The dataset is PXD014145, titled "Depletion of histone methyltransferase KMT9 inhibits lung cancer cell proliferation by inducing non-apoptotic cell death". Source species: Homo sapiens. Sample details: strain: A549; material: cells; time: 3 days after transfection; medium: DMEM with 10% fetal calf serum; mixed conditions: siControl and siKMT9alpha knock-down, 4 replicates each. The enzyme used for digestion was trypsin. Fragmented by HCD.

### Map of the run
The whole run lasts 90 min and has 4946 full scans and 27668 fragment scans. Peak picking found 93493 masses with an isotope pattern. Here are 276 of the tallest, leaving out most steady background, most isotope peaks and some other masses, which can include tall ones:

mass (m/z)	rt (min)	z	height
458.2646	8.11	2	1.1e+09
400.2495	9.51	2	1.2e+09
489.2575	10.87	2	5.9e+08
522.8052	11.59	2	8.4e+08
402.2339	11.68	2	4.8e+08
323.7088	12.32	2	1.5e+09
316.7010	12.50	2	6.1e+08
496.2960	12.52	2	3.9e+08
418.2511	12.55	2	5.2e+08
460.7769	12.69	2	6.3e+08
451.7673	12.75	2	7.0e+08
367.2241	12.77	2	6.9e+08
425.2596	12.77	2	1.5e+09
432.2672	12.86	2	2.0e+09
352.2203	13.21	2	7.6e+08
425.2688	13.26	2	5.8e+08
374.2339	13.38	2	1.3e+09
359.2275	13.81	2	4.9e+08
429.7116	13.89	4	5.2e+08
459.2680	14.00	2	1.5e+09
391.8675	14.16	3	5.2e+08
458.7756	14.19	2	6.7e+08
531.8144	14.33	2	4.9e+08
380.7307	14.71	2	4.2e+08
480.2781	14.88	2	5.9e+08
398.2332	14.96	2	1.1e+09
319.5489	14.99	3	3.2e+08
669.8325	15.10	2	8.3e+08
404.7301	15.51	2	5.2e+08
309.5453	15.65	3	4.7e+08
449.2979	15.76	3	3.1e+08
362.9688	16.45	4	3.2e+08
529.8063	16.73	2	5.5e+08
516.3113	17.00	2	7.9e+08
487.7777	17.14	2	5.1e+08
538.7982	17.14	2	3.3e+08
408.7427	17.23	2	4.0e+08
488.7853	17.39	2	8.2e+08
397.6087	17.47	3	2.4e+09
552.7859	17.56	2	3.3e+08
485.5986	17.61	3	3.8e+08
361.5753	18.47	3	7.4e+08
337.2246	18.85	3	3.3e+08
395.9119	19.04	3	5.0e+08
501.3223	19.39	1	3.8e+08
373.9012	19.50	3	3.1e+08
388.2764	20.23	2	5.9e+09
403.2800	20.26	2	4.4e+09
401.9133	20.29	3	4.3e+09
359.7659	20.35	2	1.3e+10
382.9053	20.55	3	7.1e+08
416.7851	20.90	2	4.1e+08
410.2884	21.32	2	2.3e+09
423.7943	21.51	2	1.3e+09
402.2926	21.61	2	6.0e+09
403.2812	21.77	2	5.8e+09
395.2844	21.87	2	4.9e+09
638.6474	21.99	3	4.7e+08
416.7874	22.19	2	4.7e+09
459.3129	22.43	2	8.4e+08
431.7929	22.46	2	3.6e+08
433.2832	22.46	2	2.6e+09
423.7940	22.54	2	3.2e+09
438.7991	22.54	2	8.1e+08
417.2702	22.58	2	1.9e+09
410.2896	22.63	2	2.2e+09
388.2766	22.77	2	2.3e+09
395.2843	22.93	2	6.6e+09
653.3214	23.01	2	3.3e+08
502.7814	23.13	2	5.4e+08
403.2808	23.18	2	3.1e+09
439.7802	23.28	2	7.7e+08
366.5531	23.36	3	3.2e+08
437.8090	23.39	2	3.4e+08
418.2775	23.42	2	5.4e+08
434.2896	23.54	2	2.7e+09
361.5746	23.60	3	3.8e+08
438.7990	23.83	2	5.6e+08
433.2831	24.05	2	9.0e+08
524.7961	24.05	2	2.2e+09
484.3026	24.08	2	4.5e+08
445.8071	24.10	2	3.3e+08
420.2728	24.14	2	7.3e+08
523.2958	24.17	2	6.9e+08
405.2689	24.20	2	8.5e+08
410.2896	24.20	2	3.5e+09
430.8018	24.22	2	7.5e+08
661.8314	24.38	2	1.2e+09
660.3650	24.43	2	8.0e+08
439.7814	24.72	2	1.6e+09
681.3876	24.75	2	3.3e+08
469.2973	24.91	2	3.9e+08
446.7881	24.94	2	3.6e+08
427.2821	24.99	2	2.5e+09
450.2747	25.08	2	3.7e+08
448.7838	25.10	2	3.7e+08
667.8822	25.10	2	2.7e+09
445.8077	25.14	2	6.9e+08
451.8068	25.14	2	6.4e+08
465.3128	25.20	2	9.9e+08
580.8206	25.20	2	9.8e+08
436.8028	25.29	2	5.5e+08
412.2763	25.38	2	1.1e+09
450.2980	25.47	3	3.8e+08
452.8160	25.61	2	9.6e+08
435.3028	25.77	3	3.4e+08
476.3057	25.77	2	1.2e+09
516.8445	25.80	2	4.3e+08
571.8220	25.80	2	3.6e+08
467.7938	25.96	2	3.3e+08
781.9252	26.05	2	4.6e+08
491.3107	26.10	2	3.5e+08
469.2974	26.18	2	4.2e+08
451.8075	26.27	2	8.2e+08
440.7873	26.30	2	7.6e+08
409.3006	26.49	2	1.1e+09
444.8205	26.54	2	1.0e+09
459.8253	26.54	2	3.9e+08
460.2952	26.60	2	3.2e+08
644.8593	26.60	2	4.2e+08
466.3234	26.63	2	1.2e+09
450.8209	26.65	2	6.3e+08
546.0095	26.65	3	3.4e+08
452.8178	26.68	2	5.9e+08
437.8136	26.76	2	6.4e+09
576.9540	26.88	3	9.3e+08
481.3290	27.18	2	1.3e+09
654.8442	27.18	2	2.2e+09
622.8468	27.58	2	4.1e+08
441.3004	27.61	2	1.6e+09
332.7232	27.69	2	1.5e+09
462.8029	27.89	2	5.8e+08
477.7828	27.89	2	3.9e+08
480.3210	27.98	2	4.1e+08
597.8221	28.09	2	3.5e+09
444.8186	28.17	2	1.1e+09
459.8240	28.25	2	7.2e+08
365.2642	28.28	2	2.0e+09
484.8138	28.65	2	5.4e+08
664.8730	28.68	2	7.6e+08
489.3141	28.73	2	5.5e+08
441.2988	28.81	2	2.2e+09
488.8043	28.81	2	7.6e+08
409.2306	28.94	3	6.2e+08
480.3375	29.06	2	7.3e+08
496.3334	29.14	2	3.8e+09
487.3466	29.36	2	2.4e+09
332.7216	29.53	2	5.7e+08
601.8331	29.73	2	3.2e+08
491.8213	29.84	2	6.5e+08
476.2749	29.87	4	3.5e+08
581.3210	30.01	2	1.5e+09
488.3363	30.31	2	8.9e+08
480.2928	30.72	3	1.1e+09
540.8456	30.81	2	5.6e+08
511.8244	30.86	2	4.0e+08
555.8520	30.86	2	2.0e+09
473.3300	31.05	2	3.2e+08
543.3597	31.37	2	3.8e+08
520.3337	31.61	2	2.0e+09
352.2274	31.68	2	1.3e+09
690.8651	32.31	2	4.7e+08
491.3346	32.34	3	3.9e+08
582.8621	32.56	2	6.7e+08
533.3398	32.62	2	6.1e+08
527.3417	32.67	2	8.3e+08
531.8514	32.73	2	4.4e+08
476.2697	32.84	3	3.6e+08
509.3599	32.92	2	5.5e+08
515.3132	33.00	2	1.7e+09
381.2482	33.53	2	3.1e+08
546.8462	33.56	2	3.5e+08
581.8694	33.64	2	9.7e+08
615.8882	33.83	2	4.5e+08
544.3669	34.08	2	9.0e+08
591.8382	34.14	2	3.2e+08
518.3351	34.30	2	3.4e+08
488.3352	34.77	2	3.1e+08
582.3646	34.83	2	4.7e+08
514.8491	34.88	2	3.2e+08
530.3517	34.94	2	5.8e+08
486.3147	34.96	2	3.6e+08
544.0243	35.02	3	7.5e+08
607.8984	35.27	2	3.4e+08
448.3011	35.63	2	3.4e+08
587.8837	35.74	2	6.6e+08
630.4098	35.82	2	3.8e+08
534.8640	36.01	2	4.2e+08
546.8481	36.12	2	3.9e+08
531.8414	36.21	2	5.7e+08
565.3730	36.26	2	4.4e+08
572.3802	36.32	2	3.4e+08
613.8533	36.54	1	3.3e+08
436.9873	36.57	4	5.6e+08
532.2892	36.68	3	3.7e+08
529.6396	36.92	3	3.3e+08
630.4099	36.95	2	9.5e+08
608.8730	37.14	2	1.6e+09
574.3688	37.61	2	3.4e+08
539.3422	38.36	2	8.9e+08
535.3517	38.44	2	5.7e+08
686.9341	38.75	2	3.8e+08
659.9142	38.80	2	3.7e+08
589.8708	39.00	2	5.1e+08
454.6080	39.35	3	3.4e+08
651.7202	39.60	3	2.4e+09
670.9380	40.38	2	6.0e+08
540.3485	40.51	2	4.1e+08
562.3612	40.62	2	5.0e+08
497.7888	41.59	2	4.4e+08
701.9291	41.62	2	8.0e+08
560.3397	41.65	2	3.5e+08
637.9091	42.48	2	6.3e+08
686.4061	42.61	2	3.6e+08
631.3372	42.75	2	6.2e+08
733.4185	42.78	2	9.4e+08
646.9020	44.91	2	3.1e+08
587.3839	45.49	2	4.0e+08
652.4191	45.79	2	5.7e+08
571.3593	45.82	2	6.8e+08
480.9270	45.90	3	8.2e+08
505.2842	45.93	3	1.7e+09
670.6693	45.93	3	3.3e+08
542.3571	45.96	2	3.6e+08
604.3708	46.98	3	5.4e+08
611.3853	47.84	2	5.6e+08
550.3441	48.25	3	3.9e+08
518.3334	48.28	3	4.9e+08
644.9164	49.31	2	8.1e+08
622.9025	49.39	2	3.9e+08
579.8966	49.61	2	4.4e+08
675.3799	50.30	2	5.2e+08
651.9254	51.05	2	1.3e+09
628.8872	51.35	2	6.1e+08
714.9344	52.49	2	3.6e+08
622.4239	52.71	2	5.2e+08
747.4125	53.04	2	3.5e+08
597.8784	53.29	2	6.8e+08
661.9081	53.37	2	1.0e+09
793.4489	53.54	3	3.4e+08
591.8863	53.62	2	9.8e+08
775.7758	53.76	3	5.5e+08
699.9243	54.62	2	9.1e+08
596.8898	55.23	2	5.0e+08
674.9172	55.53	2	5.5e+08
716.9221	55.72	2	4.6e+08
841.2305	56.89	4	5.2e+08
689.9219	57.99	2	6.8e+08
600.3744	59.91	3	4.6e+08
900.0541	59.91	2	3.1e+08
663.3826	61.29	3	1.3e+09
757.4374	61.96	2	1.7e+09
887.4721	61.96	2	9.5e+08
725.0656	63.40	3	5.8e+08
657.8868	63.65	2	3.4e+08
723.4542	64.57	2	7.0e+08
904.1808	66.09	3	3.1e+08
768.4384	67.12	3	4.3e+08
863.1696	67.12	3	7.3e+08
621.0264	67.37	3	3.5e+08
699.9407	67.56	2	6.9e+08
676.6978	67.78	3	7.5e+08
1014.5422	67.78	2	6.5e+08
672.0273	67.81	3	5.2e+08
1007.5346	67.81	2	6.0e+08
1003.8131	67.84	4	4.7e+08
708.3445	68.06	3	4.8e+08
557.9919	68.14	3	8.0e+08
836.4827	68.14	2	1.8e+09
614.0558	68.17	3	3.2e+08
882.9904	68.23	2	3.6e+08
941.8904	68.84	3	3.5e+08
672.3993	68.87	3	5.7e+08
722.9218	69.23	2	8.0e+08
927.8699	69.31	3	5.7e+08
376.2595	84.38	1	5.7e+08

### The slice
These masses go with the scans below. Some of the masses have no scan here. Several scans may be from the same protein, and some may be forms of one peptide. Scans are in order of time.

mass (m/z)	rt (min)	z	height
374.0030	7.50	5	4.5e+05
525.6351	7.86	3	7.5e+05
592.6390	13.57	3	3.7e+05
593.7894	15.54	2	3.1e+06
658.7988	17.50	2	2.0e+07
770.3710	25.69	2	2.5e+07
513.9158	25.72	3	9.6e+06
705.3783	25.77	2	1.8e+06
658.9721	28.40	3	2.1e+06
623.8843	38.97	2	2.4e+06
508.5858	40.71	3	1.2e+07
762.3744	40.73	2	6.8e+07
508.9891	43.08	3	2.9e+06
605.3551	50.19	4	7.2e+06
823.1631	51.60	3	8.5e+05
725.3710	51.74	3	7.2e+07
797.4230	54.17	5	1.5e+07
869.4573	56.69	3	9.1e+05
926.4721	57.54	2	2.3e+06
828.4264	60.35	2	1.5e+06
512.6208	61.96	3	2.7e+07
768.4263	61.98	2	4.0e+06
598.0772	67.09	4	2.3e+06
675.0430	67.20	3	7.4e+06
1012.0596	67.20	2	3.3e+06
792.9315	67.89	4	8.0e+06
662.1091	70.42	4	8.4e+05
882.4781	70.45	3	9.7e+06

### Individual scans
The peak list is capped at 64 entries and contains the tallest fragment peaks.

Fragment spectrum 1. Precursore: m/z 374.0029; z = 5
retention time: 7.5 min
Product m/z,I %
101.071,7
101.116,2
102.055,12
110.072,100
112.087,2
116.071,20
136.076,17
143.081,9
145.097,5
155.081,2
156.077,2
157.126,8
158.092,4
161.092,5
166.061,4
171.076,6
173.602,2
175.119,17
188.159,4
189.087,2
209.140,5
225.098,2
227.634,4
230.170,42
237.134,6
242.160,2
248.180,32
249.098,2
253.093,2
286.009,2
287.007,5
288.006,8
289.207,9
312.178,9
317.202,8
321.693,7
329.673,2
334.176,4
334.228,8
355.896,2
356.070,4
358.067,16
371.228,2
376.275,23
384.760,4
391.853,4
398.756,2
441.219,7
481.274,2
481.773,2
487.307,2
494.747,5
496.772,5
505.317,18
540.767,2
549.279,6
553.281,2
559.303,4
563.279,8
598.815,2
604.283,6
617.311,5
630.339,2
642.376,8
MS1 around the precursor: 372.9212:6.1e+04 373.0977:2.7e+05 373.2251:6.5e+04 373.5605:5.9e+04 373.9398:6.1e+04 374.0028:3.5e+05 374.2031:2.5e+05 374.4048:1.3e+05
Ions assigned:
y1+ +K(tmt)	376.275
y2+ +E	505.317
y3+ +H	642.376
y3++	321.693
y4++ +V	371.228
b7++	494.747
b8++ +H	563.279
y2-H2O+	487.307
Q immonium	101.071
E immonium	102.055
H immonium	110.072
cleaved tag	230.170
Rank 1: SK(tmt)GQENDHVHEK(tmt) (confidence 0.60)

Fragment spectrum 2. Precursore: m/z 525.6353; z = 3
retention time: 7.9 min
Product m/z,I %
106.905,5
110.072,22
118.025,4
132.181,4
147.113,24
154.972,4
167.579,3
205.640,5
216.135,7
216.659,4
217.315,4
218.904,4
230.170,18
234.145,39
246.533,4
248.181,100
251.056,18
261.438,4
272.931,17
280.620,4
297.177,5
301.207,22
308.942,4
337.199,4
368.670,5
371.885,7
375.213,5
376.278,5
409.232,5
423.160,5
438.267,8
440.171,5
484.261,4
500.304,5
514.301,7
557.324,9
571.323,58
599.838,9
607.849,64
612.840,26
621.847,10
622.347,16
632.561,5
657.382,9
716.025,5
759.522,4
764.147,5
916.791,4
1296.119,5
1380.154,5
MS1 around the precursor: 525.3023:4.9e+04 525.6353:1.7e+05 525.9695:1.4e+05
Ions assigned: none
Rank 1: unknown

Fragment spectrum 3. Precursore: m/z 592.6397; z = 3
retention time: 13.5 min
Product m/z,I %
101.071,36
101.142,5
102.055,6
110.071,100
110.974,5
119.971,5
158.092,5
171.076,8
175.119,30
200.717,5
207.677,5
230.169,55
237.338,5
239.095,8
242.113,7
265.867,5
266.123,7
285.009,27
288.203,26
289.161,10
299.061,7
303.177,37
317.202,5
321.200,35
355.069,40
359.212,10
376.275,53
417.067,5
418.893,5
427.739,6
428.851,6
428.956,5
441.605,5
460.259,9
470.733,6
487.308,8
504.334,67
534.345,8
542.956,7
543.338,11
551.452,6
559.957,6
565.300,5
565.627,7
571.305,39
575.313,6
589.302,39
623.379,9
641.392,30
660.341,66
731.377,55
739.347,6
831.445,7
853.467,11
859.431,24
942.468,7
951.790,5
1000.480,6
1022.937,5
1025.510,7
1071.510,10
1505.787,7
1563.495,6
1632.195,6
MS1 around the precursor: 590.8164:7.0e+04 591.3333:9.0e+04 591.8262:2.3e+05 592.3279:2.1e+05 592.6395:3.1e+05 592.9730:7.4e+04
Ions assigned:
y1+ +K(tmt)	376.275
y2+ +Q	504.334
y3+ +H	641.392
y3++	321.200
b1+ +(tmt)-E	359.212
b2+ +T	460.259
b3+ +E	589.302
b4+ +A	660.341
b5+ +A	731.377
b6+ +Q	859.431
y2-NH3+	487.308
y3-H2O+	623.379
y5-CH4SO+	853.467
b7-CH4SO+	942.468
b8-CH4SO+	1071.510
a6+	831.445
precursor-CH4SO+++	571.305
internal HQ	266.123
Q immonium	101.071
E immonium	102.055
H immonium	110.071
cleaved tag	230.169
Rank 1: (tmt)-ETEAAQM(ox)EHQK(tmt) (confidence 0.99)

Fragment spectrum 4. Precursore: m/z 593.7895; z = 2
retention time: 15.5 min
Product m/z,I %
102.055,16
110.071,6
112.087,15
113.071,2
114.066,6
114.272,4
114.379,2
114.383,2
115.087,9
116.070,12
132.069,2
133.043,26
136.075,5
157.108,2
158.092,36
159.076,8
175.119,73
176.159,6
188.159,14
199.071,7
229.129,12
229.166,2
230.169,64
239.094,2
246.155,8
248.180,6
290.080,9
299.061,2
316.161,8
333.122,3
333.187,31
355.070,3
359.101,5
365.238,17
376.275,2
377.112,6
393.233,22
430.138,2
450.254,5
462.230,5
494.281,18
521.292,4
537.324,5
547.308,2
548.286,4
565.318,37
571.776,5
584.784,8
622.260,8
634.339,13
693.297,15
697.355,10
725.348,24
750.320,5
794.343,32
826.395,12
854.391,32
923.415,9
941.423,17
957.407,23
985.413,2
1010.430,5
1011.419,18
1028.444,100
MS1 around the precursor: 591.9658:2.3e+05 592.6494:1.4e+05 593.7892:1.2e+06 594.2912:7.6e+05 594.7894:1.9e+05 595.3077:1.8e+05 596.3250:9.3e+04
Ions assigned:
y1+ +R	175.119
y2+ +A	246.155
y3+ +S	333.187
y4+ +E	462.230
y5+ +C(cam)	622.260
y6+ +A	693.297
y7+ +T	794.343
b1+ +(tmt)-Y	393.233
b2+ +T	494.281
b3+ +A	565.318
b4+ +C(cam)	725.348
b5+ +E	854.391
b6+ +S	941.423
y1-H2O+	157.108
y1-NH3+	158.092
y2-NH3+	229.129
y3-NH3+	316.161
b3-H2O+	547.308
b6-H2O+	923.415
a1+	365.238
a3+	537.324
a4+	697.355
a5+	826.395
precursor-H2O++	584.784
internal SA	159.076
internal C(cam)E	290.080
internal TAC(cam)	333.122
internal C(cam)ES-H2O	359.101
internal C(cam)ES	377.112
E immonium	102.055
R-NH3 immonium	112.087
C(cam) immonium	133.043
Y immonium	136.075
cleaved tag	230.169
Rank 1: (tmt)-YTAC(cam)ESAR (confidence 0.99)

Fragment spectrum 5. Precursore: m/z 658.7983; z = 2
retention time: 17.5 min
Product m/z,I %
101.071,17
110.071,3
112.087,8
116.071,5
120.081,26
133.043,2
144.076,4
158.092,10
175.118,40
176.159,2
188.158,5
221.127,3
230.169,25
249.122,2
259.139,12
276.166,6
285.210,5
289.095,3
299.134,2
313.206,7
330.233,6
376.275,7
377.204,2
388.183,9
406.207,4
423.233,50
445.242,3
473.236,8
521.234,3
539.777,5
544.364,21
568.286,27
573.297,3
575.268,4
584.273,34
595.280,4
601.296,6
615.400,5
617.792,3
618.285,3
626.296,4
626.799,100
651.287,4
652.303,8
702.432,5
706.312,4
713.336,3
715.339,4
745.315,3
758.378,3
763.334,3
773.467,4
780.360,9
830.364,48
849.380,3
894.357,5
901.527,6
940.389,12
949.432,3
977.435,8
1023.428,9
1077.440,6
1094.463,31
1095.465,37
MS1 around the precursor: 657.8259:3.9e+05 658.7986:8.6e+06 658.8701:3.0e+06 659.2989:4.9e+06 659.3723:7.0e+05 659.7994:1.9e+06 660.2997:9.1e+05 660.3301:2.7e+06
Ions assigned:
y1+ +R	175.118
y2+ +T	276.166
y3+ +F	423.233
y5+ +GD	595.280
y6+ +G	652.303
y7+ +Q	780.360
y8+ +C(cam)	940.389
b1+ +(tmt)-M(ox)	377.204
b6+	894.357
y1-NH3+	158.092
y2-NH3+	259.139
y3-NH3+	406.207
y4-NH3+	521.234
y7-NH3+	763.334
b2-CH4SO+	473.236
b3-CH4SO+	601.296
b5-CH4SO+	715.339
b6-CH4SO+	830.364
b7-CH4SO+	977.435
precursor-CH4SO++	626.799
Q immonium	101.071
R-NH3 immonium	112.087
F immonium	120.081
C(cam) immonium	133.043
cleaved tag	230.169
Rank 1: (tmt)-M(ox)C(cam)QGGDFTR (confidence 0.99)

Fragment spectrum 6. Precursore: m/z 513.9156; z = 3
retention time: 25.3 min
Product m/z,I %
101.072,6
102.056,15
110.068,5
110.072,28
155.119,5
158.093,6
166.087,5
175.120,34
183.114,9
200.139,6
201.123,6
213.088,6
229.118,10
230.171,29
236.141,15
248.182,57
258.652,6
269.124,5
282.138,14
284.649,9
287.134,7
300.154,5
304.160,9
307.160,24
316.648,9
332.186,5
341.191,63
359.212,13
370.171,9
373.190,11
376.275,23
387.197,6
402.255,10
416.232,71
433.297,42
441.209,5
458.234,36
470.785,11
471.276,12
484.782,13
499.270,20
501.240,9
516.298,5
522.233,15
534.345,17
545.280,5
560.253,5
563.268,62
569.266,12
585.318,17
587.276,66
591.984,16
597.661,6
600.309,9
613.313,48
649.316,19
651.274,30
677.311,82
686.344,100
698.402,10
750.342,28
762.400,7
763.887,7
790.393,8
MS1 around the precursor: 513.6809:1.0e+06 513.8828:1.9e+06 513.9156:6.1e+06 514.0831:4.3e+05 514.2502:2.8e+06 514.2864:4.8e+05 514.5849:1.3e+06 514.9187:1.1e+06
Ions assigned:
y1+ +R	175.120
y2+ +E	304.160
y4+ +AM(ox)	522.233
y5+ +E	651.274
y6+ +V	750.342
b1+ +(tmt)-E	359.212
b2+ +G	416.232
b3+ +M(ox)	563.268
b4+ +N	677.311
b5+ +I	790.393
y1-NH3+	158.093
y2-NH3+	287.134
y3-CH4SO+	387.197
y4-CH4SO+	458.234
y5-CH4SO+	587.276
y6-CH4SO+	686.344
b3-CH4SO+	499.270
b4-CH4SO+	613.313
a4+	649.316
a5+	762.400
internal VEA	300.154
E immonium	102.056
cleaved tag	230.171
Rank 1: (tmt)-EGM(ox)NIVEAM(ox)ER (confidence 0.99)

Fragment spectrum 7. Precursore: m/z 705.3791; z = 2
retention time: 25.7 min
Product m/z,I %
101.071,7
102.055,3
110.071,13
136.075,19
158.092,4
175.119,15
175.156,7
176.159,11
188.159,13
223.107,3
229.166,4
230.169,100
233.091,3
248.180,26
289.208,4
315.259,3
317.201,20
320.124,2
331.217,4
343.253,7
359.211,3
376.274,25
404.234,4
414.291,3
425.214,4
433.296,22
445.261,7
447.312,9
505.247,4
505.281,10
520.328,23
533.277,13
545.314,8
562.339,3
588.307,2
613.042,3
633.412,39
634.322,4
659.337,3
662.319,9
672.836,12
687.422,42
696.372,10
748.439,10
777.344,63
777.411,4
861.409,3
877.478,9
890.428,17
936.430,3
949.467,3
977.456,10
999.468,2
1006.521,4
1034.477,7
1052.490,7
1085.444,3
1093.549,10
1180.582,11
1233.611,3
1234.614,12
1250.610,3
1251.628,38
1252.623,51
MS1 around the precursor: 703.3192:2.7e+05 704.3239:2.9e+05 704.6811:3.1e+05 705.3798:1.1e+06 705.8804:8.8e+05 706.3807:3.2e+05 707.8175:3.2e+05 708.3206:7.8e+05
Ions assigned:
y1+ +K(tmt)	376.274
y2+ +G	433.296
y3+ +S	520.328
y4+ +L	633.412
y5+ +D	748.439
y6+ +E	877.478
y7+ +E	1006.521
y8+ +S	1093.549
b1+ +(tmt)-S	317.201
b2+ +S	404.234
b3+ +E	533.277
b4+ +E	662.319
b5+ +D	777.344
b6+ +L	890.428
b7+ +S	977.456
b8+ +G	1034.477
a1+	289.208
a3+	505.281
a4+	634.322
a7+	949.467
precursor-H2O++	696.372
E immonium	102.055
cleaved tag	230.169
Rank 1: (tmt)-SSEEDLSGK(tmt) (confidence 0.99)

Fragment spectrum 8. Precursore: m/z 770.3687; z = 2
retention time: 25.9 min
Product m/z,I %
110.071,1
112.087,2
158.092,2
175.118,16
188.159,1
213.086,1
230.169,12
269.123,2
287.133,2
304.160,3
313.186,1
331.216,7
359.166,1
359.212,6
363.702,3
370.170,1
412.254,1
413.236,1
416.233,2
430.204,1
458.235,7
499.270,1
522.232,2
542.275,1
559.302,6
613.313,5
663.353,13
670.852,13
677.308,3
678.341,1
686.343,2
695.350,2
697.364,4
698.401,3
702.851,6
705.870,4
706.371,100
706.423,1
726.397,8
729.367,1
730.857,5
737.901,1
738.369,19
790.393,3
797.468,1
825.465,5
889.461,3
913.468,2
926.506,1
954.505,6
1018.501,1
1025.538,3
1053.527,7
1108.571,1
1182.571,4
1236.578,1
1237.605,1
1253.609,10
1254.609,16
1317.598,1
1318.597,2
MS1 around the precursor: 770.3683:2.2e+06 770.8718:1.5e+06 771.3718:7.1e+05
The same neutral mass as scan 6, at another charge. Shared peaks include that scan's b1+, b2+, b4+, b5+, y1+, y2+ and y4+.
Ions assigned:
y1+ +R	175.118
y2+ +E	304.160
y4+ +AM(ox)	522.232
b1+ +(tmt)-E	359.212
b2+ +G	416.233
b4+ +M(ox)N	677.308
b5+ +I	790.393
b6+ +V	889.461
b7+ +E	1018.501
b9+ +AM(ox)	1236.578
y1-NH3+	158.092
y2-NH3+	287.133
y4-CH4SO+	458.235
y6-CH4SO+	686.343
y8-CH4SO+	913.468
b3-CH4SO+	499.270
b4-CH4SO+	613.313
b5-CH4SO+	726.397
b6-CH4SO+	825.465
b7-CH4SO+	954.505
b8-CH4SO+	1025.538
a1+	331.216
precursor-CH4SO++	738.369
R-NH3 immonium	112.087
cleaved tag	230.169
Rank 1: (tmt)-EGM(ox)NIVEAM(ox)ER (confidence 0.99)

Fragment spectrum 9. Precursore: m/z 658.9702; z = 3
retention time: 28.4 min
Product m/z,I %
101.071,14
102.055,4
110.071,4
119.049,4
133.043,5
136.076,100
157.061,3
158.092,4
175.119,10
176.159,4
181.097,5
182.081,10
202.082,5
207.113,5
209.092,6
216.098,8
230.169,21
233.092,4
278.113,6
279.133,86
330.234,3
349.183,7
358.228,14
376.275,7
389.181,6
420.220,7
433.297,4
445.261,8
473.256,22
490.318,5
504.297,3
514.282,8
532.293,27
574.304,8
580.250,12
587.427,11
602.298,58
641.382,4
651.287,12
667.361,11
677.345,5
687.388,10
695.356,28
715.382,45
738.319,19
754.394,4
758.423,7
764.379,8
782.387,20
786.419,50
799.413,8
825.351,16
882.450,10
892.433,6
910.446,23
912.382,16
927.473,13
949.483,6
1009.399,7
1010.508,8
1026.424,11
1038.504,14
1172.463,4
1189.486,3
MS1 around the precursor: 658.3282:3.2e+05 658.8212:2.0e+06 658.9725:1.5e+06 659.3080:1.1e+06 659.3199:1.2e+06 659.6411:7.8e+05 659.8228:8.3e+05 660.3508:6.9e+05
Ions assigned:
y1+ +R	175.119
y3+ +SS	349.183
y4+ +A	420.220
y5+ +C(cam)	580.250
y6+ +A	651.287
y7+ +S	738.319
y8+ +S	825.351
y9+ +S	912.382
y10+ +N	1026.424
y11+ +Y	1189.486
b2+ +(tmt)-AG	358.228
b3+ +D	473.256
b4+ +E	602.298
b5+ +L	715.382
b6+ +A	786.419
b7+ +Y	949.483
y1-NH3+	158.092
y10-NH3+	1009.399
y11-NH3+	1172.463
a2+	330.234
a3+	445.261
a4+	574.304
a5+	687.388
a6+	758.423
internal NS	202.082
internal YN	278.113
E immonium	102.055
C(cam) immonium	133.043
Y immonium	136.076
cleaved tag	230.169
Rank 1: (tmt)-AGDELAYNSSSAC(cam)ASSR (confidence 0.99)

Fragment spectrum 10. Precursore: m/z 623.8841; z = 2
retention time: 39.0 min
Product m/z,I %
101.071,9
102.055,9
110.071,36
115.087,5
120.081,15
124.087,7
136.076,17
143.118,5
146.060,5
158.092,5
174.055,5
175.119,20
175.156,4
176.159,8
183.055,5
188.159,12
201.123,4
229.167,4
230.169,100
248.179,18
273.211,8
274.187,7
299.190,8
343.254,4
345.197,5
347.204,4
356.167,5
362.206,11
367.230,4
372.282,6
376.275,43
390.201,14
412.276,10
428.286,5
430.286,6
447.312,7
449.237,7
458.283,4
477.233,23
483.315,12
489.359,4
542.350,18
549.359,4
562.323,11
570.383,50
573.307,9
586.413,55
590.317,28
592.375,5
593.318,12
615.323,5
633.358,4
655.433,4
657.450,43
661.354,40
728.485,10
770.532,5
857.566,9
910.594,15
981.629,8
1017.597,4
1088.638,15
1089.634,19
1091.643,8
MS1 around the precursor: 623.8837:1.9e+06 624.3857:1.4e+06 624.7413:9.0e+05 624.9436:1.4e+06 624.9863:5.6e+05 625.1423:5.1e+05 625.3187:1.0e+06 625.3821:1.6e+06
Ions assigned:
y1+ +K(tmt)	376.275
y2+ +L	489.359
y3+ +P	586.413
y4+ +A	657.450
y5+ +L	770.532
y6+ +S	857.566
b1+ +(tmt)-C(cam)	390.201
b2+ +S	477.233
b3+ +L	590.317
b4+ +A	661.354
a1+	362.206
a2+	449.237
a3+	562.323
a4+	633.358
cleaved tag	230.169
Rank 1: (tmt)-C(cam)SLAPLK(tmt) (confidence 0.99)

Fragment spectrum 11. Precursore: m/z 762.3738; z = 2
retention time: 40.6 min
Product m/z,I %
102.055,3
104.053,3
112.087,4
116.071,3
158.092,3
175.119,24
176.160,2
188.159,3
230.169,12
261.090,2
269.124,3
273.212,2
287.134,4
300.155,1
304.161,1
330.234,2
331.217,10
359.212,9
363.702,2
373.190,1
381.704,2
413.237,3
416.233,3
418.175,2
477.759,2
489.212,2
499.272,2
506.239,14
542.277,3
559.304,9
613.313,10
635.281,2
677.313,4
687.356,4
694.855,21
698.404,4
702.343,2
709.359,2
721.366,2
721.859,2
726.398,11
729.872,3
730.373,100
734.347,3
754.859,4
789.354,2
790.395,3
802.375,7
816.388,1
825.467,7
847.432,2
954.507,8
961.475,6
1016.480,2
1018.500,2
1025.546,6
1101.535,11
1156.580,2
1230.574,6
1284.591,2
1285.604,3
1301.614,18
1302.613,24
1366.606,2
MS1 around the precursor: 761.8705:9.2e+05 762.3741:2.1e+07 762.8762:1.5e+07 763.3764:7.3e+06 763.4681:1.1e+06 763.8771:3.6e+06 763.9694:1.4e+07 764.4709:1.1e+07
Relative to scan 8, this peptide measures about 15.99 Da lighter. Recurring here: scan 8's b1+, b2+, b4+, b5+, b7+, y1+ and y2+. Moved by the same mass: scan 8's y4+ to 506.239.
Ions assigned:
y1+ +R	175.119
y2+ +E	304.161
y4+ +AM	506.239
y5+ +E	635.281
y6+ +V	734.347
y7+ +I	847.432
y8+ +N	961.475
b1+ +(tmt)-E	359.212
b2+ +G	416.233
b4+ +M(ox)N	677.313
b5+ +I	790.395
b7+ +VE	1018.500
y1-NH3+	158.092
y2-NH3+	287.134
y3-NH3+	418.175
y4-NH3+	489.212
y10-CH4SO+	1101.535
b3-CH4SO+	499.272
b4-CH4SO+	613.313
b5-CH4SO+	726.398
b6-CH4SO+	825.467
b7-CH4SO+	954.507
b8-CH4SO+	1025.546
b9-CH4SO+	1156.580
a1+	331.217
precursor-CH4SO++	730.373
internal VEA	300.155
internal IVEA	413.237
E immonium	102.055
M immonium	104.053
R-NH3 immonium	112.087
cleaved tag	230.169
Rank 1: (tmt)-EGM(ox)NIVEAMER (confidence 0.99)

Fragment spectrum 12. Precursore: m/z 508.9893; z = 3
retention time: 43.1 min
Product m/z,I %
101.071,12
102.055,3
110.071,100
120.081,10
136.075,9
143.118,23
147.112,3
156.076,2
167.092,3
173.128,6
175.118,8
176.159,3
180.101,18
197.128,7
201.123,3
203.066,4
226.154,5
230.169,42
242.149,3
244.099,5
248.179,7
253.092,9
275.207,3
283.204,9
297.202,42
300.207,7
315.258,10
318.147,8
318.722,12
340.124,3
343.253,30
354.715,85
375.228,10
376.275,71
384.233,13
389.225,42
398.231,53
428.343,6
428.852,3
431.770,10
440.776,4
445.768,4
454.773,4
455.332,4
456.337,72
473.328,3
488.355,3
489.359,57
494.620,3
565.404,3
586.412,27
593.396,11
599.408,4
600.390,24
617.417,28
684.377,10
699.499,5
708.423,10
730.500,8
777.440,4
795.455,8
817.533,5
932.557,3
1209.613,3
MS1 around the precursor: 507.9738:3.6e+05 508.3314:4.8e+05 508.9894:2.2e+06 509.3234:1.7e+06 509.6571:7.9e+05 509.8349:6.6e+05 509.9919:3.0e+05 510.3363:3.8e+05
Ions assigned:
y1+ +K(tmt)	376.275
y2+ +L	489.359
y3+ +Q	617.417
y4+ +L	730.500
y5+ +S	817.533
y6+ +D	932.557
b1+ +(tmt)-I	343.253
b2+ +I	456.337
b3+ +H	593.396
b3++	297.202
b4+ +D	708.423
b4++	354.715
b5+ +S	795.455
b5++	398.231
b6++ +L	454.773
y3-H2O+	599.408
y3-NH3+	600.390
b5-H2O+	777.440
b5-H2O++	389.225
b6-H2O++	445.768
a1+	315.258
a2+	428.343
a3+	565.404
internal SL-CO	173.128
internal SL	201.123
internal DS	203.066
internal LQ	242.149
internal HD	253.092
internal HDS	340.124
Q immonium	101.071
H immonium	110.071
cleaved tag	230.169
Rank 1: (tmt)-IIHDSLQLK(tmt) (confidence 0.99)

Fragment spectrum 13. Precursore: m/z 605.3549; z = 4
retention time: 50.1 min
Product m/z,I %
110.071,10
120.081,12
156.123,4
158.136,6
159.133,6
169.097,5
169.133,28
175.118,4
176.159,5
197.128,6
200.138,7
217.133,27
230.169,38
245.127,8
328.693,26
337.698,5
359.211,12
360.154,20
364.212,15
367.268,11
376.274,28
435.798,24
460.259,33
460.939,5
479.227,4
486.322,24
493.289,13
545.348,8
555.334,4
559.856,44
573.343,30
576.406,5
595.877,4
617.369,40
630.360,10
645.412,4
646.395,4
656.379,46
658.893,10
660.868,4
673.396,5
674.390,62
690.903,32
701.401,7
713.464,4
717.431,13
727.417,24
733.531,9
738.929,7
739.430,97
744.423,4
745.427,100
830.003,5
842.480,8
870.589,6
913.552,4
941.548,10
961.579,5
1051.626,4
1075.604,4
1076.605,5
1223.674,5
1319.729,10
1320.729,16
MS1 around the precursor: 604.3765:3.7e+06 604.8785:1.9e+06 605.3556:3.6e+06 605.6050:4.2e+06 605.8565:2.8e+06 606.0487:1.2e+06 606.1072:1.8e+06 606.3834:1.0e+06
Ions assigned:
y1+ +K(tmt)	376.274
y2+ +K(tmt)	733.531
y2++	367.268
y3+ +H	870.589
y3++	435.798
y4++ +T	486.322
y5++ +F	559.856
y6++ +D	617.369
y7++ +F	690.903
y7+++	460.939
y8++ +P	739.430
y8+++	493.289
b1+ +(tmt)-E	359.211
b2+ +T	460.259
b3+ +I	573.343
b4+ +T	674.390
b5+ +A	745.427
b6+ +P	842.480
b7+ +V	941.548
b3-H2O+	555.334
b4-H2O+	656.379
b5-H2O+	727.417
a3+	545.348
a4+	646.395
a5+	717.431
a7+	913.552
internal AP	169.097
internal PV-CO	169.133
internal PV	197.128
internal PF-CO	217.133
internal PF	245.127
internal PFD	360.154
H immonium	110.071
F immonium	120.081
cleaved tag	230.169
Rank 1: (tmt)-ETITAPVPFDFTHK(tmt)K(tmt) (confidence 0.99)

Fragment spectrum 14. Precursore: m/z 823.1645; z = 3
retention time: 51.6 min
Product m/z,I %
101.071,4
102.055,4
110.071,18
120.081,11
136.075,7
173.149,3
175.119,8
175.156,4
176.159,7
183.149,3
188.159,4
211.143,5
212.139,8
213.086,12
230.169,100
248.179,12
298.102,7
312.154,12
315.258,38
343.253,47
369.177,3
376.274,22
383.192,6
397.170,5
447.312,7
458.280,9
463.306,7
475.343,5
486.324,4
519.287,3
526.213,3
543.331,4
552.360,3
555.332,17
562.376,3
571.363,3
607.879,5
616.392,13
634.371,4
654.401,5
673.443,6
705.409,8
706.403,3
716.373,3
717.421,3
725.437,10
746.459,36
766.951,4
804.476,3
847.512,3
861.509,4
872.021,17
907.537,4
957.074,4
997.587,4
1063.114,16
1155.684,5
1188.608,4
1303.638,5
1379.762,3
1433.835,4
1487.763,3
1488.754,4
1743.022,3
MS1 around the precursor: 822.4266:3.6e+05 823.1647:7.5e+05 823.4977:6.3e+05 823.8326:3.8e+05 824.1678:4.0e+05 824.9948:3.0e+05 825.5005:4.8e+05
Ions assigned:
y1+ +K(tmt)	376.274
y2+ +S	463.306
y3+ +V	562.376
y5+ +PS	746.459
y6++ +K(tmt)	552.360
y7++ +Q	616.392
y9+ +SD	1433.835
y9++	717.421
y10++ +V	766.951
y12+ +PI	1743.022
y12++	872.021
y13++ +A	907.537
y14++ +V	957.074
y16++ +PD	1063.114
b1+ +(tmt)-I	343.253
b3+ +PD	555.332
b4+ +V	654.401
b5+ +A	725.437
b12++	861.509
y7-NH3++	607.879
b6-H2O+	804.476
a1+	315.258
internal PI-CO	183.149
internal PI	211.143
internal PD	213.086
internal PDV	312.154
internal PDVA	383.192
internal QK(tmt)	486.324
Q immonium	101.071
cleaved tag	230.169
Rank 1: (tmt)-IPDVAPIVSDQK(tmt)PSVSK(tmt) (confidence 0.99)

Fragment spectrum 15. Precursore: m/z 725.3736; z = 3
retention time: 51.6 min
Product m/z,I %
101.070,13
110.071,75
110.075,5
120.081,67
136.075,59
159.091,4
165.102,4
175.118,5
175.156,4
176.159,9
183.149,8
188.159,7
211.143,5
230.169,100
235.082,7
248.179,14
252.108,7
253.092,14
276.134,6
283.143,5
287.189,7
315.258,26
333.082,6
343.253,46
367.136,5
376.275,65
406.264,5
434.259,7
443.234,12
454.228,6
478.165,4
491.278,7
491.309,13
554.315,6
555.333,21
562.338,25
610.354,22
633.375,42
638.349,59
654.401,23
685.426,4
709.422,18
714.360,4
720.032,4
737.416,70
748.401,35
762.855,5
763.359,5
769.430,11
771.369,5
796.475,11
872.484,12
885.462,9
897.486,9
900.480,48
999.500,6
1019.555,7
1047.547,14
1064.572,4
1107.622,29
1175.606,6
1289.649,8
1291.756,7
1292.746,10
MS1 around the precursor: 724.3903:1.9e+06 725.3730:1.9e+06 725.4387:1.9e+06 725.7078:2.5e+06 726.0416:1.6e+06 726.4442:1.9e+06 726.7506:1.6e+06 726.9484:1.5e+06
Ions assigned:
y1+ +K(tmt)	376.275
y3+ +AD	562.338
y4+ +A	633.375
y5+ +D	748.401
y6+ +H	885.462
y6++	443.234
y7+ +N	999.500
b1+ +(tmt)-G	287.189
b2+ +F	434.259
b3+ +G	491.278
b4+ +F	638.349
b5+ +V	737.416
b6+ +Y	900.480
b7+ +F	1047.547
b8+ +Q	1175.606
b9+ +N	1289.649
b11++ +HD	771.369
b11-NH3++	762.855
a2+	406.264
a4+	610.354
a5+	709.422
a6+	872.484
a7+	1019.555
internal NH	252.108
internal HD	253.092
internal FQ	276.134
internal NHD	367.136
Q immonium	101.070
H immonium	110.071
F immonium	120.081
Y immonium	136.075
cleaved tag	230.169
b11-NH3++ M+1	763.359
Rank 1: (tmt)-GFGFVYFQNHDAADK(tmt) (confidence 0.99)

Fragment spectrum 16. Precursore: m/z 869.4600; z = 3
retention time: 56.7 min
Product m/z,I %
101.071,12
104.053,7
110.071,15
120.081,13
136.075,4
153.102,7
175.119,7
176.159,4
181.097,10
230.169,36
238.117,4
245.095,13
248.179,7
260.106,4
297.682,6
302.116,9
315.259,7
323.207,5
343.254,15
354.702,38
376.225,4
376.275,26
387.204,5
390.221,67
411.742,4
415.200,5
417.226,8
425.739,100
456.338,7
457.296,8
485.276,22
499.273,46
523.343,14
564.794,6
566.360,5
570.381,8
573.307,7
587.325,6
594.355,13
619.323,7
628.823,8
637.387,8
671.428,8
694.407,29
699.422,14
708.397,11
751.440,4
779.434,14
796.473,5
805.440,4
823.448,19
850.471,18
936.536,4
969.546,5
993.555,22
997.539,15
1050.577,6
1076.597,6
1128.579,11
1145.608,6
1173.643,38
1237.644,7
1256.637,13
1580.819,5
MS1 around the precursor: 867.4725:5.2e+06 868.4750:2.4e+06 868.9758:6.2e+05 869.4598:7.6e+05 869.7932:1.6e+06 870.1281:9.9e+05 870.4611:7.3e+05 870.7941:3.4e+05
Ions assigned:
y1+ +K(tmt)	376.275
y2+ +F	523.343
y3+ +N	637.387
y4+ +G	694.407
y5+ +E	823.448
y6+ +L	936.536
y7+ +G	993.555
y9+ +PM(ox)	1237.644
y9++	619.323
b1+ +(tmt)-L	343.254
b2+ +N	457.296
b3+ +H	594.355
b3++	297.682
b4+ +N	708.397
b4++	354.702
b5+ +A	779.434
b5++	390.221
b6+ +A	850.471
b6++	425.739
b7+ +F	997.539
b7++	499.273
b8+ +M	1128.579
b8++	564.794
b9+ +Q	1256.637
b9++	628.823
y5-H2O+	805.440
y8-CH4SO+	1076.597
y9-CH4SO+	1173.643
y9-CH4SO++	587.325
b6-NH3++	417.226
a1+	315.259
a3+	566.360
a5+	751.440
a7+	969.546
internal PM(ox)	245.095
internal MQ	260.106
internal PM(ox)G	302.116
internal IPM(ox)G	415.200
Q immonium	101.071
M immonium	104.053
H immonium	110.071
F immonium	120.081
cleaved tag	230.169
Rank 1: (tmt)-LNHNAAFMQIPM(ox)GLEGNFK(tmt) (confidence 0.99)

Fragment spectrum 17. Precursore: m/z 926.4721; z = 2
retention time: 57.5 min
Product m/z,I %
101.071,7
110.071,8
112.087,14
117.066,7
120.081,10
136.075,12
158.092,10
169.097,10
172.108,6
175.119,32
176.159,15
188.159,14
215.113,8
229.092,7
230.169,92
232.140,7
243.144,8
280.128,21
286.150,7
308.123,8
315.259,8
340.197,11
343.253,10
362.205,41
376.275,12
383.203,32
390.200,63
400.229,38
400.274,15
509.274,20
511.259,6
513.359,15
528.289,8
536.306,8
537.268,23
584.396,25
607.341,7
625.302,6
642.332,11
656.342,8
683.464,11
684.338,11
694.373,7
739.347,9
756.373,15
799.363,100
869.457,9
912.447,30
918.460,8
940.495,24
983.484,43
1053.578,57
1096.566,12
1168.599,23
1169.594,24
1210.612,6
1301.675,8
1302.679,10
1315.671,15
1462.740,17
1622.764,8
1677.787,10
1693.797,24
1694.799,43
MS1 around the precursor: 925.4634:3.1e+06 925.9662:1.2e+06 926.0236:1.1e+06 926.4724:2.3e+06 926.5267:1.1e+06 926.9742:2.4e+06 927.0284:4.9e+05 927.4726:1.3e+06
Ions assigned:
y1+ +R	175.119
y2+ +G	232.140
y4+ +PA	400.229
y5+ +Q	528.289
y6+ +N	642.332
y7+ +N	756.373
y8+ +I	869.457
y9+ +A	940.495
y10+ +I	1053.578
y11+ +D	1168.599
y12+ +F	1315.671
y13+ +F	1462.740
b1+ +(tmt)-C(cam)	390.200
b2+ +F	537.268
b3+ +F	684.338
b4+ +D	799.363
b5+ +I	912.447
b6+ +A	983.484
b7+ +I	1096.566
b8+ +N	1210.612
y1-NH3+	158.092
y2-NH3+	215.113
y3-NH3+	286.150
y4-NH3+	383.203
y5-NH3+	511.259
y6-NH3+	625.302
y7-NH3+	739.347
a1+	362.205
a2+	509.274
a3+	656.342
internal PA	169.097
internal NN	229.092
Q immonium	101.071
R-NH3 immonium	112.087
F immonium	120.081
cleaved tag	230.169
y11+ M+1	1169.594
Rank 1: (tmt)-C(cam)FFDIAINNQPAGR (confidence 0.99)

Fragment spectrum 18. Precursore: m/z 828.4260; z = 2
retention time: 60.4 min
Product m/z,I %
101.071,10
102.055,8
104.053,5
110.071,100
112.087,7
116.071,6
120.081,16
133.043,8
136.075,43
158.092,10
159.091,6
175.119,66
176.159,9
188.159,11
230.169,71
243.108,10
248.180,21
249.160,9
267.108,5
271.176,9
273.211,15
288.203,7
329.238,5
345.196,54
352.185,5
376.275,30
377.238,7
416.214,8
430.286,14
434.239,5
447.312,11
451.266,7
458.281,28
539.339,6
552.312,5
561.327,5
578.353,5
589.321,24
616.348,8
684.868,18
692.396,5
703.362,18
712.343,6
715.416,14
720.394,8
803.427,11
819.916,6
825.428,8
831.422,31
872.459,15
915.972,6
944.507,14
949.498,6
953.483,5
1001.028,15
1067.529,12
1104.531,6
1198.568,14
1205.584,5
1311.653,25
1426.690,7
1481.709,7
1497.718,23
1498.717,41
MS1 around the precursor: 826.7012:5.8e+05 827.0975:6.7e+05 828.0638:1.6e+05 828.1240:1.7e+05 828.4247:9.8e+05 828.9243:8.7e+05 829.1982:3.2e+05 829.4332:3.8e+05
Ions assigned:
y1+ +R	175.119
y2+ +I	288.203
y3+ +Y	451.266
y4+ +T	552.312
y5+ +C(cam)	712.343
y6+ +L	825.428
y7+ +Q	953.483
y8+ +N	1067.529
y9+ +M	1198.568
y10+ +L	1311.653
b1+ +(tmt)-D	345.196
b2+ +L	458.281
b3+ +M	589.321
b4+ +N	703.362
b5+ +Q	831.422
b6+ +L	944.507
b7+ +C(cam)	1104.531
b8+ +T	1205.584
y1-NH3+	158.092
y2-NH3+	271.176
y3-NH3+	434.239
a2+	430.286
a3+	561.327
a5+	803.427
precursor-NH3++	819.916
internal NQ	243.108
Q immonium	101.071
M immonium	104.053
R-NH3 immonium	112.087
C(cam) immonium	133.043
Y immonium	136.075
cleaved tag	230.169
Rank 1: (tmt)-DLMNQLC(cam)TYIR (confidence 0.99)

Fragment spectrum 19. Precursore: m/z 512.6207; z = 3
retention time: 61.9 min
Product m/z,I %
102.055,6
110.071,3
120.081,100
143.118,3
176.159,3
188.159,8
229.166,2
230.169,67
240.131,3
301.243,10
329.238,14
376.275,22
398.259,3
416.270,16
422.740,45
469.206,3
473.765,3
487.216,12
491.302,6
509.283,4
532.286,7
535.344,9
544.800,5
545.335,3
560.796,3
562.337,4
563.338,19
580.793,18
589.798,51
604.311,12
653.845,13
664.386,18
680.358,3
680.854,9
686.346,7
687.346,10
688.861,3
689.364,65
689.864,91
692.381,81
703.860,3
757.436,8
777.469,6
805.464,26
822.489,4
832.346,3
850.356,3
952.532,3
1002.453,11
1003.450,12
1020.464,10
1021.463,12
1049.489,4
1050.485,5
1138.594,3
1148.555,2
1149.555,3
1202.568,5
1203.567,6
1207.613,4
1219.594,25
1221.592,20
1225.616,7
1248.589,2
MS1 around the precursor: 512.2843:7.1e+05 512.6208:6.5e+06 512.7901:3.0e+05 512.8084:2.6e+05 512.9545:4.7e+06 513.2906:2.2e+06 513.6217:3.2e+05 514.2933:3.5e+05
Ions assigned:
y1+ +K(tmt)	376.275
y2+ +D	491.302
y3+ +A	562.337
y5+ +LF	822.489
y7++ +FE(na)	560.796
y8+ +S	1207.613
y8++	604.311
b1+ +(tmt)-V	329.238
b2+ +S	416.270
b3+ +F	563.338
y4-NH3+	692.381
y5-NH3+	805.464
b2-H2O+	398.259
a1+	301.243
a3+	535.344
F immonium	120.081
cleaved tag	230.169
Rank 1: (tmt)-VSFELFADK(tmt), carrying a sodium ion in place of a proton (+21.982 Da) at an undetermined site (confidence 0.90)

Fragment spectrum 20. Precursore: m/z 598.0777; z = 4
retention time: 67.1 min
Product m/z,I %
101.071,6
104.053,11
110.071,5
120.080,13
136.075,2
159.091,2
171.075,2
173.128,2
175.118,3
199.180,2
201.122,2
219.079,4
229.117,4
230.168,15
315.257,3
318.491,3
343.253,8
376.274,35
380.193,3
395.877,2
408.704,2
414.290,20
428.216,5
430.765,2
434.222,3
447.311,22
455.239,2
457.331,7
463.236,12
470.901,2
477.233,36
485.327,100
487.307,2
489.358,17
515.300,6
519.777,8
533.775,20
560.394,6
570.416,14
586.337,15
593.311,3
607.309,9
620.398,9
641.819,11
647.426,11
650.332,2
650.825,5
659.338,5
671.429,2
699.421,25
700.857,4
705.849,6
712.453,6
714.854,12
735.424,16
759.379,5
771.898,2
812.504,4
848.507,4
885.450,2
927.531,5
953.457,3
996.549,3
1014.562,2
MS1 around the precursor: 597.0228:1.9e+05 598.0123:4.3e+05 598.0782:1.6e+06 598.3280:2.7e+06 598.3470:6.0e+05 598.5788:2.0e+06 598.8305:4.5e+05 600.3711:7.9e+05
Ions assigned:
y1+ +K(tmt)	376.274
y2+ +L	489.358
y3+ +M	620.398
y4+ +D	735.424
y5+ +L	848.507
b4+	759.379
b4++	380.193
b5++ +G	408.704
b6+ +H	953.457
b6++	477.233
b6+++	318.491
b7++ +L	533.775
b8++ +F	607.309
b9++ +S	650.825
b9+++	434.222
b10++ +Q	714.854
b13++ +LLD	885.450
b9-H2O++	641.819
b10-H2O++	705.849
internal GHLF	455.239
Q immonium	101.071
M immonium	104.053
H immonium	110.071
F immonium	120.080
cleaved tag	230.168
Rank 1: (tmt)-REEDGHLFSQLLDMLK(tmt) (confidence 0.99)

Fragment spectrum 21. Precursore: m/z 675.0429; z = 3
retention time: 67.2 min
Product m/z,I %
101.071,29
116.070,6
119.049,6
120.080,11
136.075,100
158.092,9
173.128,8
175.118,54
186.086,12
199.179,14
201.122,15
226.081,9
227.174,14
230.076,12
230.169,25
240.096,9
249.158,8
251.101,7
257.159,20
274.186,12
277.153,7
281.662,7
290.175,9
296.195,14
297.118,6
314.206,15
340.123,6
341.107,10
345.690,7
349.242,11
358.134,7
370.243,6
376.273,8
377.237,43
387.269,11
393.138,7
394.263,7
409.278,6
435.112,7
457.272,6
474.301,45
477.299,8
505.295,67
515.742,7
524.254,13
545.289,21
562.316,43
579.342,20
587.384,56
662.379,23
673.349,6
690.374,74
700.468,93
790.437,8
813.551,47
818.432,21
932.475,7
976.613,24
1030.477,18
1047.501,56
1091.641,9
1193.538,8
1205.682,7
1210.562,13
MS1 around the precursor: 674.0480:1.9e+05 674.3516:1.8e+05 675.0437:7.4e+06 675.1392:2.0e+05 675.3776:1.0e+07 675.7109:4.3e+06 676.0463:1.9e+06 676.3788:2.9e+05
Ions assigned:
y1+ +R	175.118
y2+ +V	274.186
y3+ +L	387.269
y4+ +S	474.301
y5+ +L	587.384
y6+ +L	700.468
y7+ +I	813.551
y8+ +Y	976.613
y9+ +D	1091.641
y10+ +N	1205.682
b1+ +(tmt)-F	377.237
b2+ +Q	505.295
b3+ +G	562.316
b4+ +Q	690.374
b5+ +Q	818.432
b6+ +N	932.475
b7+ +D	1047.501
b8+ +Y	1210.562
y1-NH3+	158.092
y2-NH3+	257.159
y3-NH3+	370.243
y4-NH3+	457.272
b3-NH3+	545.289
b4-NH3+	673.349
b7-NH3+	1030.477
b8-NH3+	1193.538
a1+	349.242
a2+	477.299
a4+	662.379
a5+	790.437
internal LS-CO	173.128
internal QG	186.086
internal IL-CO	199.179
internal LS	201.122
internal IL	227.174
internal ND	230.076
internal YI-CO	249.158
internal YI	277.153
internal LLS-H2O	296.195
internal LLS	314.206
internal QND	358.134
internal NDY	393.138
Q immonium	101.071
F immonium	120.080
Y immonium	136.075
cleaved tag	230.169
Rank 1: (tmt)-FQGQQNDYILLSLVR (confidence 0.99)

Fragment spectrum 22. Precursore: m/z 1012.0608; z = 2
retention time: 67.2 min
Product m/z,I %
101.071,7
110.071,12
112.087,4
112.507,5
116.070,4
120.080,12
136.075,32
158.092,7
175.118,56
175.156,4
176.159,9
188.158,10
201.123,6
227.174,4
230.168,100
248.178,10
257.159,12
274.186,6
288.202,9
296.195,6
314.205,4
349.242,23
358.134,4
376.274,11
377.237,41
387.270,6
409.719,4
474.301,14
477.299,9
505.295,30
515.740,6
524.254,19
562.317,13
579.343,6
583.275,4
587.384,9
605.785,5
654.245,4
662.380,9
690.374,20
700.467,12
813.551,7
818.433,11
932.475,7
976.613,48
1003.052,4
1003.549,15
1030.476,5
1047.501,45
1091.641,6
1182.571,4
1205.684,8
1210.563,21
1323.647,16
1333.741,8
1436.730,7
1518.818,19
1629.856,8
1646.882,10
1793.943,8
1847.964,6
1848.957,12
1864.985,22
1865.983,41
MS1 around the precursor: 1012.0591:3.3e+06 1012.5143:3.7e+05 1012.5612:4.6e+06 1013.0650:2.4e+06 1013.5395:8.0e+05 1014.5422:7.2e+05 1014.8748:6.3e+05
The same neutral mass as scan 21, at another charge and at about the same time. The peaks in common include that scan's y3+, y4+, y5+, y6+, y7+, y8+, y9+ and y10+.
Ions assigned:
y1+ +R	175.118
y2+ +V	274.186
y3+ +L	387.270
y4+ +S	474.301
y5+ +L	587.384
y6+ +L	700.467
y7+ +I	813.551
y8+ +Y	976.613
y9+ +D	1091.641
y10+ +N	1205.684
y11+ +Q	1333.741
y13+ +GQ	1518.818
y14+ +Q	1646.882
b1+ +(tmt)-F	377.237
b2+ +Q	505.295
b3+ +G	562.317
b4+ +Q	690.374
b5+ +Q	818.433
b6+ +N	932.475
b7+ +D	1047.501
b8+ +Y	1210.563
b9+ +I	1323.647
b10+ +L	1436.730
y1-NH3+	158.092
y2-NH3+	257.159
y14-NH3+	1629.856
b7-NH3+	1030.476
a1+	349.242
a2+	477.299
a4+	662.380
a8+	1182.571
precursor-H2O++	1003.052
precursor-NH3++	1003.549
internal LS	201.123
internal IL	227.174
internal LLS-H2O	296.195
internal LLS	314.205
internal QND	358.134
Q immonium	101.071
R-NH3 immonium	112.087
F immonium	120.080
Y immonium	136.075
cleaved tag	230.168
Rank 1: (tmt)-FQGQQNDYILLSLVR (confidence 0.99)

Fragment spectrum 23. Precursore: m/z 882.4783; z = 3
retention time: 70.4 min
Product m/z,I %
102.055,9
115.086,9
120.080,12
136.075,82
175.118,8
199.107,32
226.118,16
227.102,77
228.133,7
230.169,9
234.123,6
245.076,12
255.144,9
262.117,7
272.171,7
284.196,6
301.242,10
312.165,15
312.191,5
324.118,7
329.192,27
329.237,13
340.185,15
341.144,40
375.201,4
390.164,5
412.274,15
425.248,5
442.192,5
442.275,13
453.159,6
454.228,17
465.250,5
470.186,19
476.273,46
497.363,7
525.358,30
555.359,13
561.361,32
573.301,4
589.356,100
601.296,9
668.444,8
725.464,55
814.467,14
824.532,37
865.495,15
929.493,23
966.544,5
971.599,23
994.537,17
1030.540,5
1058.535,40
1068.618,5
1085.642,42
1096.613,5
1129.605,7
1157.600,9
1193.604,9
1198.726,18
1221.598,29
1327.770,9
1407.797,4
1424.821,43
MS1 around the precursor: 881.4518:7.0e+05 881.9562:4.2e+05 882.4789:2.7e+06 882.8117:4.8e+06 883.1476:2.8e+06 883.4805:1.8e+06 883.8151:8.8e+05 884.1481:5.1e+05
Ions assigned:
y1+ +R	175.118
y2+ +P	272.171
y3+ +G	329.192
y4+ +I	442.275
y5+ +L	555.359
y6+ +L	668.444
y7+ +G	725.464
y8+ +V	824.532
y9+ +F	971.599
y10+ +N	1085.642
y11+ +I	1198.726
y12+ +E	1327.770
y13+ +P	1424.821
b1+ +(tmt)-V	329.237
b2+ +M(ox)	476.273
b3+ +I	589.356
b5+ +PQ	814.467
b6+ +D	929.493
b7+ +E	1058.535
b8+ +Y	1221.598
y2-NH3+	255.144
y3-NH3+	312.165
y4-NH3+	425.248
y10-NH3+	1068.618
y13-NH3+	1407.797
b2-CH4SO+	412.274
b3-CH4SO+	525.358
b6-CH4SO+	865.495
b7-CH4SO+	994.537
b8-CH4SO+	1157.600
a1+	301.242
a3+	561.361
a7+	1030.540
a8+	1193.604
internal PE-CO	199.107
internal PQ	226.118
internal PE	227.102
internal IN	228.133
internal NF-CO	234.123
internal DE	245.076
internal NF	262.117
internal GLL	284.196
internal PEI	340.185
internal PQD	341.144
internal INF	375.201
internal EYP	390.164
internal IPQD	454.228
internal PQDE	470.186
internal PEINF	601.296
E immonium	102.055
F immonium	120.080
Y immonium	136.075
cleaved tag	230.169
Rank 1: (tmt)-VM(ox)IPQDEYPEINFVGLLIGPR (confidence 0.99)

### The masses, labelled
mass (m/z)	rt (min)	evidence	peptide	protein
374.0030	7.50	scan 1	SK(tmt)GQENDHVHEK(tmt) (uncertain)	PPIG, if the peptide is right
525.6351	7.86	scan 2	unknown	-
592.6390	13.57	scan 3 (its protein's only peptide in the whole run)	(tmt)-ETEAAQM(ox)EHQK(tmt)	CDK5RAP2 (rests on one peptide)
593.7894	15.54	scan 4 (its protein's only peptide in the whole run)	(tmt)-YTAC(cam)ESAR	F2 of Bos taurus, a contaminant (rests on one peptide)
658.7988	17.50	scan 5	(tmt)-M(ox)C(cam)QGGDFTR	PPIA (or a close relative)
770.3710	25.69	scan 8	(tmt)-EGM(ox)NIVEAM(ox)ER	PPIA
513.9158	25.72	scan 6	(tmt)-EGM(ox)NIVEAM(ox)ER	PPIA
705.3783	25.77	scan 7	(tmt)-SSEEDLSGK(tmt)	NKTR
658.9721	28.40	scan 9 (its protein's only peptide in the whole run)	(tmt)-AGDELAYNSSSAC(cam)ASSR	CACUL1 (rests on one peptide)
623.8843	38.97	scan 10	(tmt)-C(cam)SLAPLK(tmt)	METTL16
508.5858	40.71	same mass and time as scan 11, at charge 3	(tmt)-EGM(ox)NIVEAMER	PPIA
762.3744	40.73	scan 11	(tmt)-EGM(ox)NIVEAMER	PPIA
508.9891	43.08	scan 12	(tmt)-IIHDSLQLK(tmt)	METTL16
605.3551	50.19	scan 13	(tmt)-ETITAPVPFDFTHK(tmt)K(tmt)	GFM1
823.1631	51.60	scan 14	(tmt)-IPDVAPIVSDQK(tmt)PSVSK(tmt)	NKTR
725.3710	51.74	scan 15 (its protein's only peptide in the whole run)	(tmt)-GFGFVYFQNHDAADK(tmt)	HNRNPA0 (rests on one peptide)
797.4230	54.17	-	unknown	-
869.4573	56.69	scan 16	(tmt)-LNHNAAFMQIPM(ox)GLEGNFK(tmt)	GFM1
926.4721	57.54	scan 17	(tmt)-C(cam)FFDIAINNQPAGR	PPIG
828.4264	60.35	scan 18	(tmt)-DLMNQLC(cam)TYIR	METTL16
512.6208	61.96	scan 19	(tmt)-VSFELFADK(tmt) with a sodium ion in place of a proton (+21.982 Da); the site is not settled	PPIA
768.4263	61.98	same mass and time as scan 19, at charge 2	(tmt)-VSFELFADK(tmt), carrying a sodium ion in place of a proton (+21.982 Da) at an undetermined site	PPIA
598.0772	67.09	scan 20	(tmt)-REEDGHLFSQLLDMLK(tmt)	AQR
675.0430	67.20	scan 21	(tmt)-FQGQQNDYILLSLVR	AQR
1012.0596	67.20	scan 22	(tmt)-FQGQQNDYILLSLVR	AQR
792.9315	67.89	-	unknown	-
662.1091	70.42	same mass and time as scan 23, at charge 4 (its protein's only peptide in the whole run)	(tmt)-VM(ox)IPQDEYPEINFVGLLIGPR	SF1 (rests on one peptide)
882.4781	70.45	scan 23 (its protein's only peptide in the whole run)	(tmt)-VM(ox)IPQDEYPEINFVGLLIGPR	SF1 (rests on one peptide)

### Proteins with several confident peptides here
- Scans 5, 6, 8, 11 and 19: 3 peptides of Peptidyl-prolyl cis-trans isomerase A (PPIA, P62937). These scans cover residues 20-28, 61-69 and 134-144 of its 165 residues. 1 of the peptides could also come from a close relative.
- Scans 7 and 14: 2 peptides of NK-tumor recognition protein (NKTR, P30414). These scans cover residues 312-328 and 1061-1069 of its 1462 residues.
- Scans 10, 12 and 18: 3 peptides of RNA N(6)-adenosine-methyltransferase METTL16 (METTL16, Q86W50). These scans cover residues 231-239, 253-259 and 542-552 of its 562 residues.
- Scans 13 and 16: 2 peptides of Elongation factor G, mitochondrial (GFM1, Q96RP9). These scans cover residues 194-212 and 527-541 of its 751 residues.
- Scans 20, 21 and 22: 2 peptides of RNA helicase aquarius (AQR, O60306). These scans cover residues 291-306 and 1263-1277 of its 1485 residues.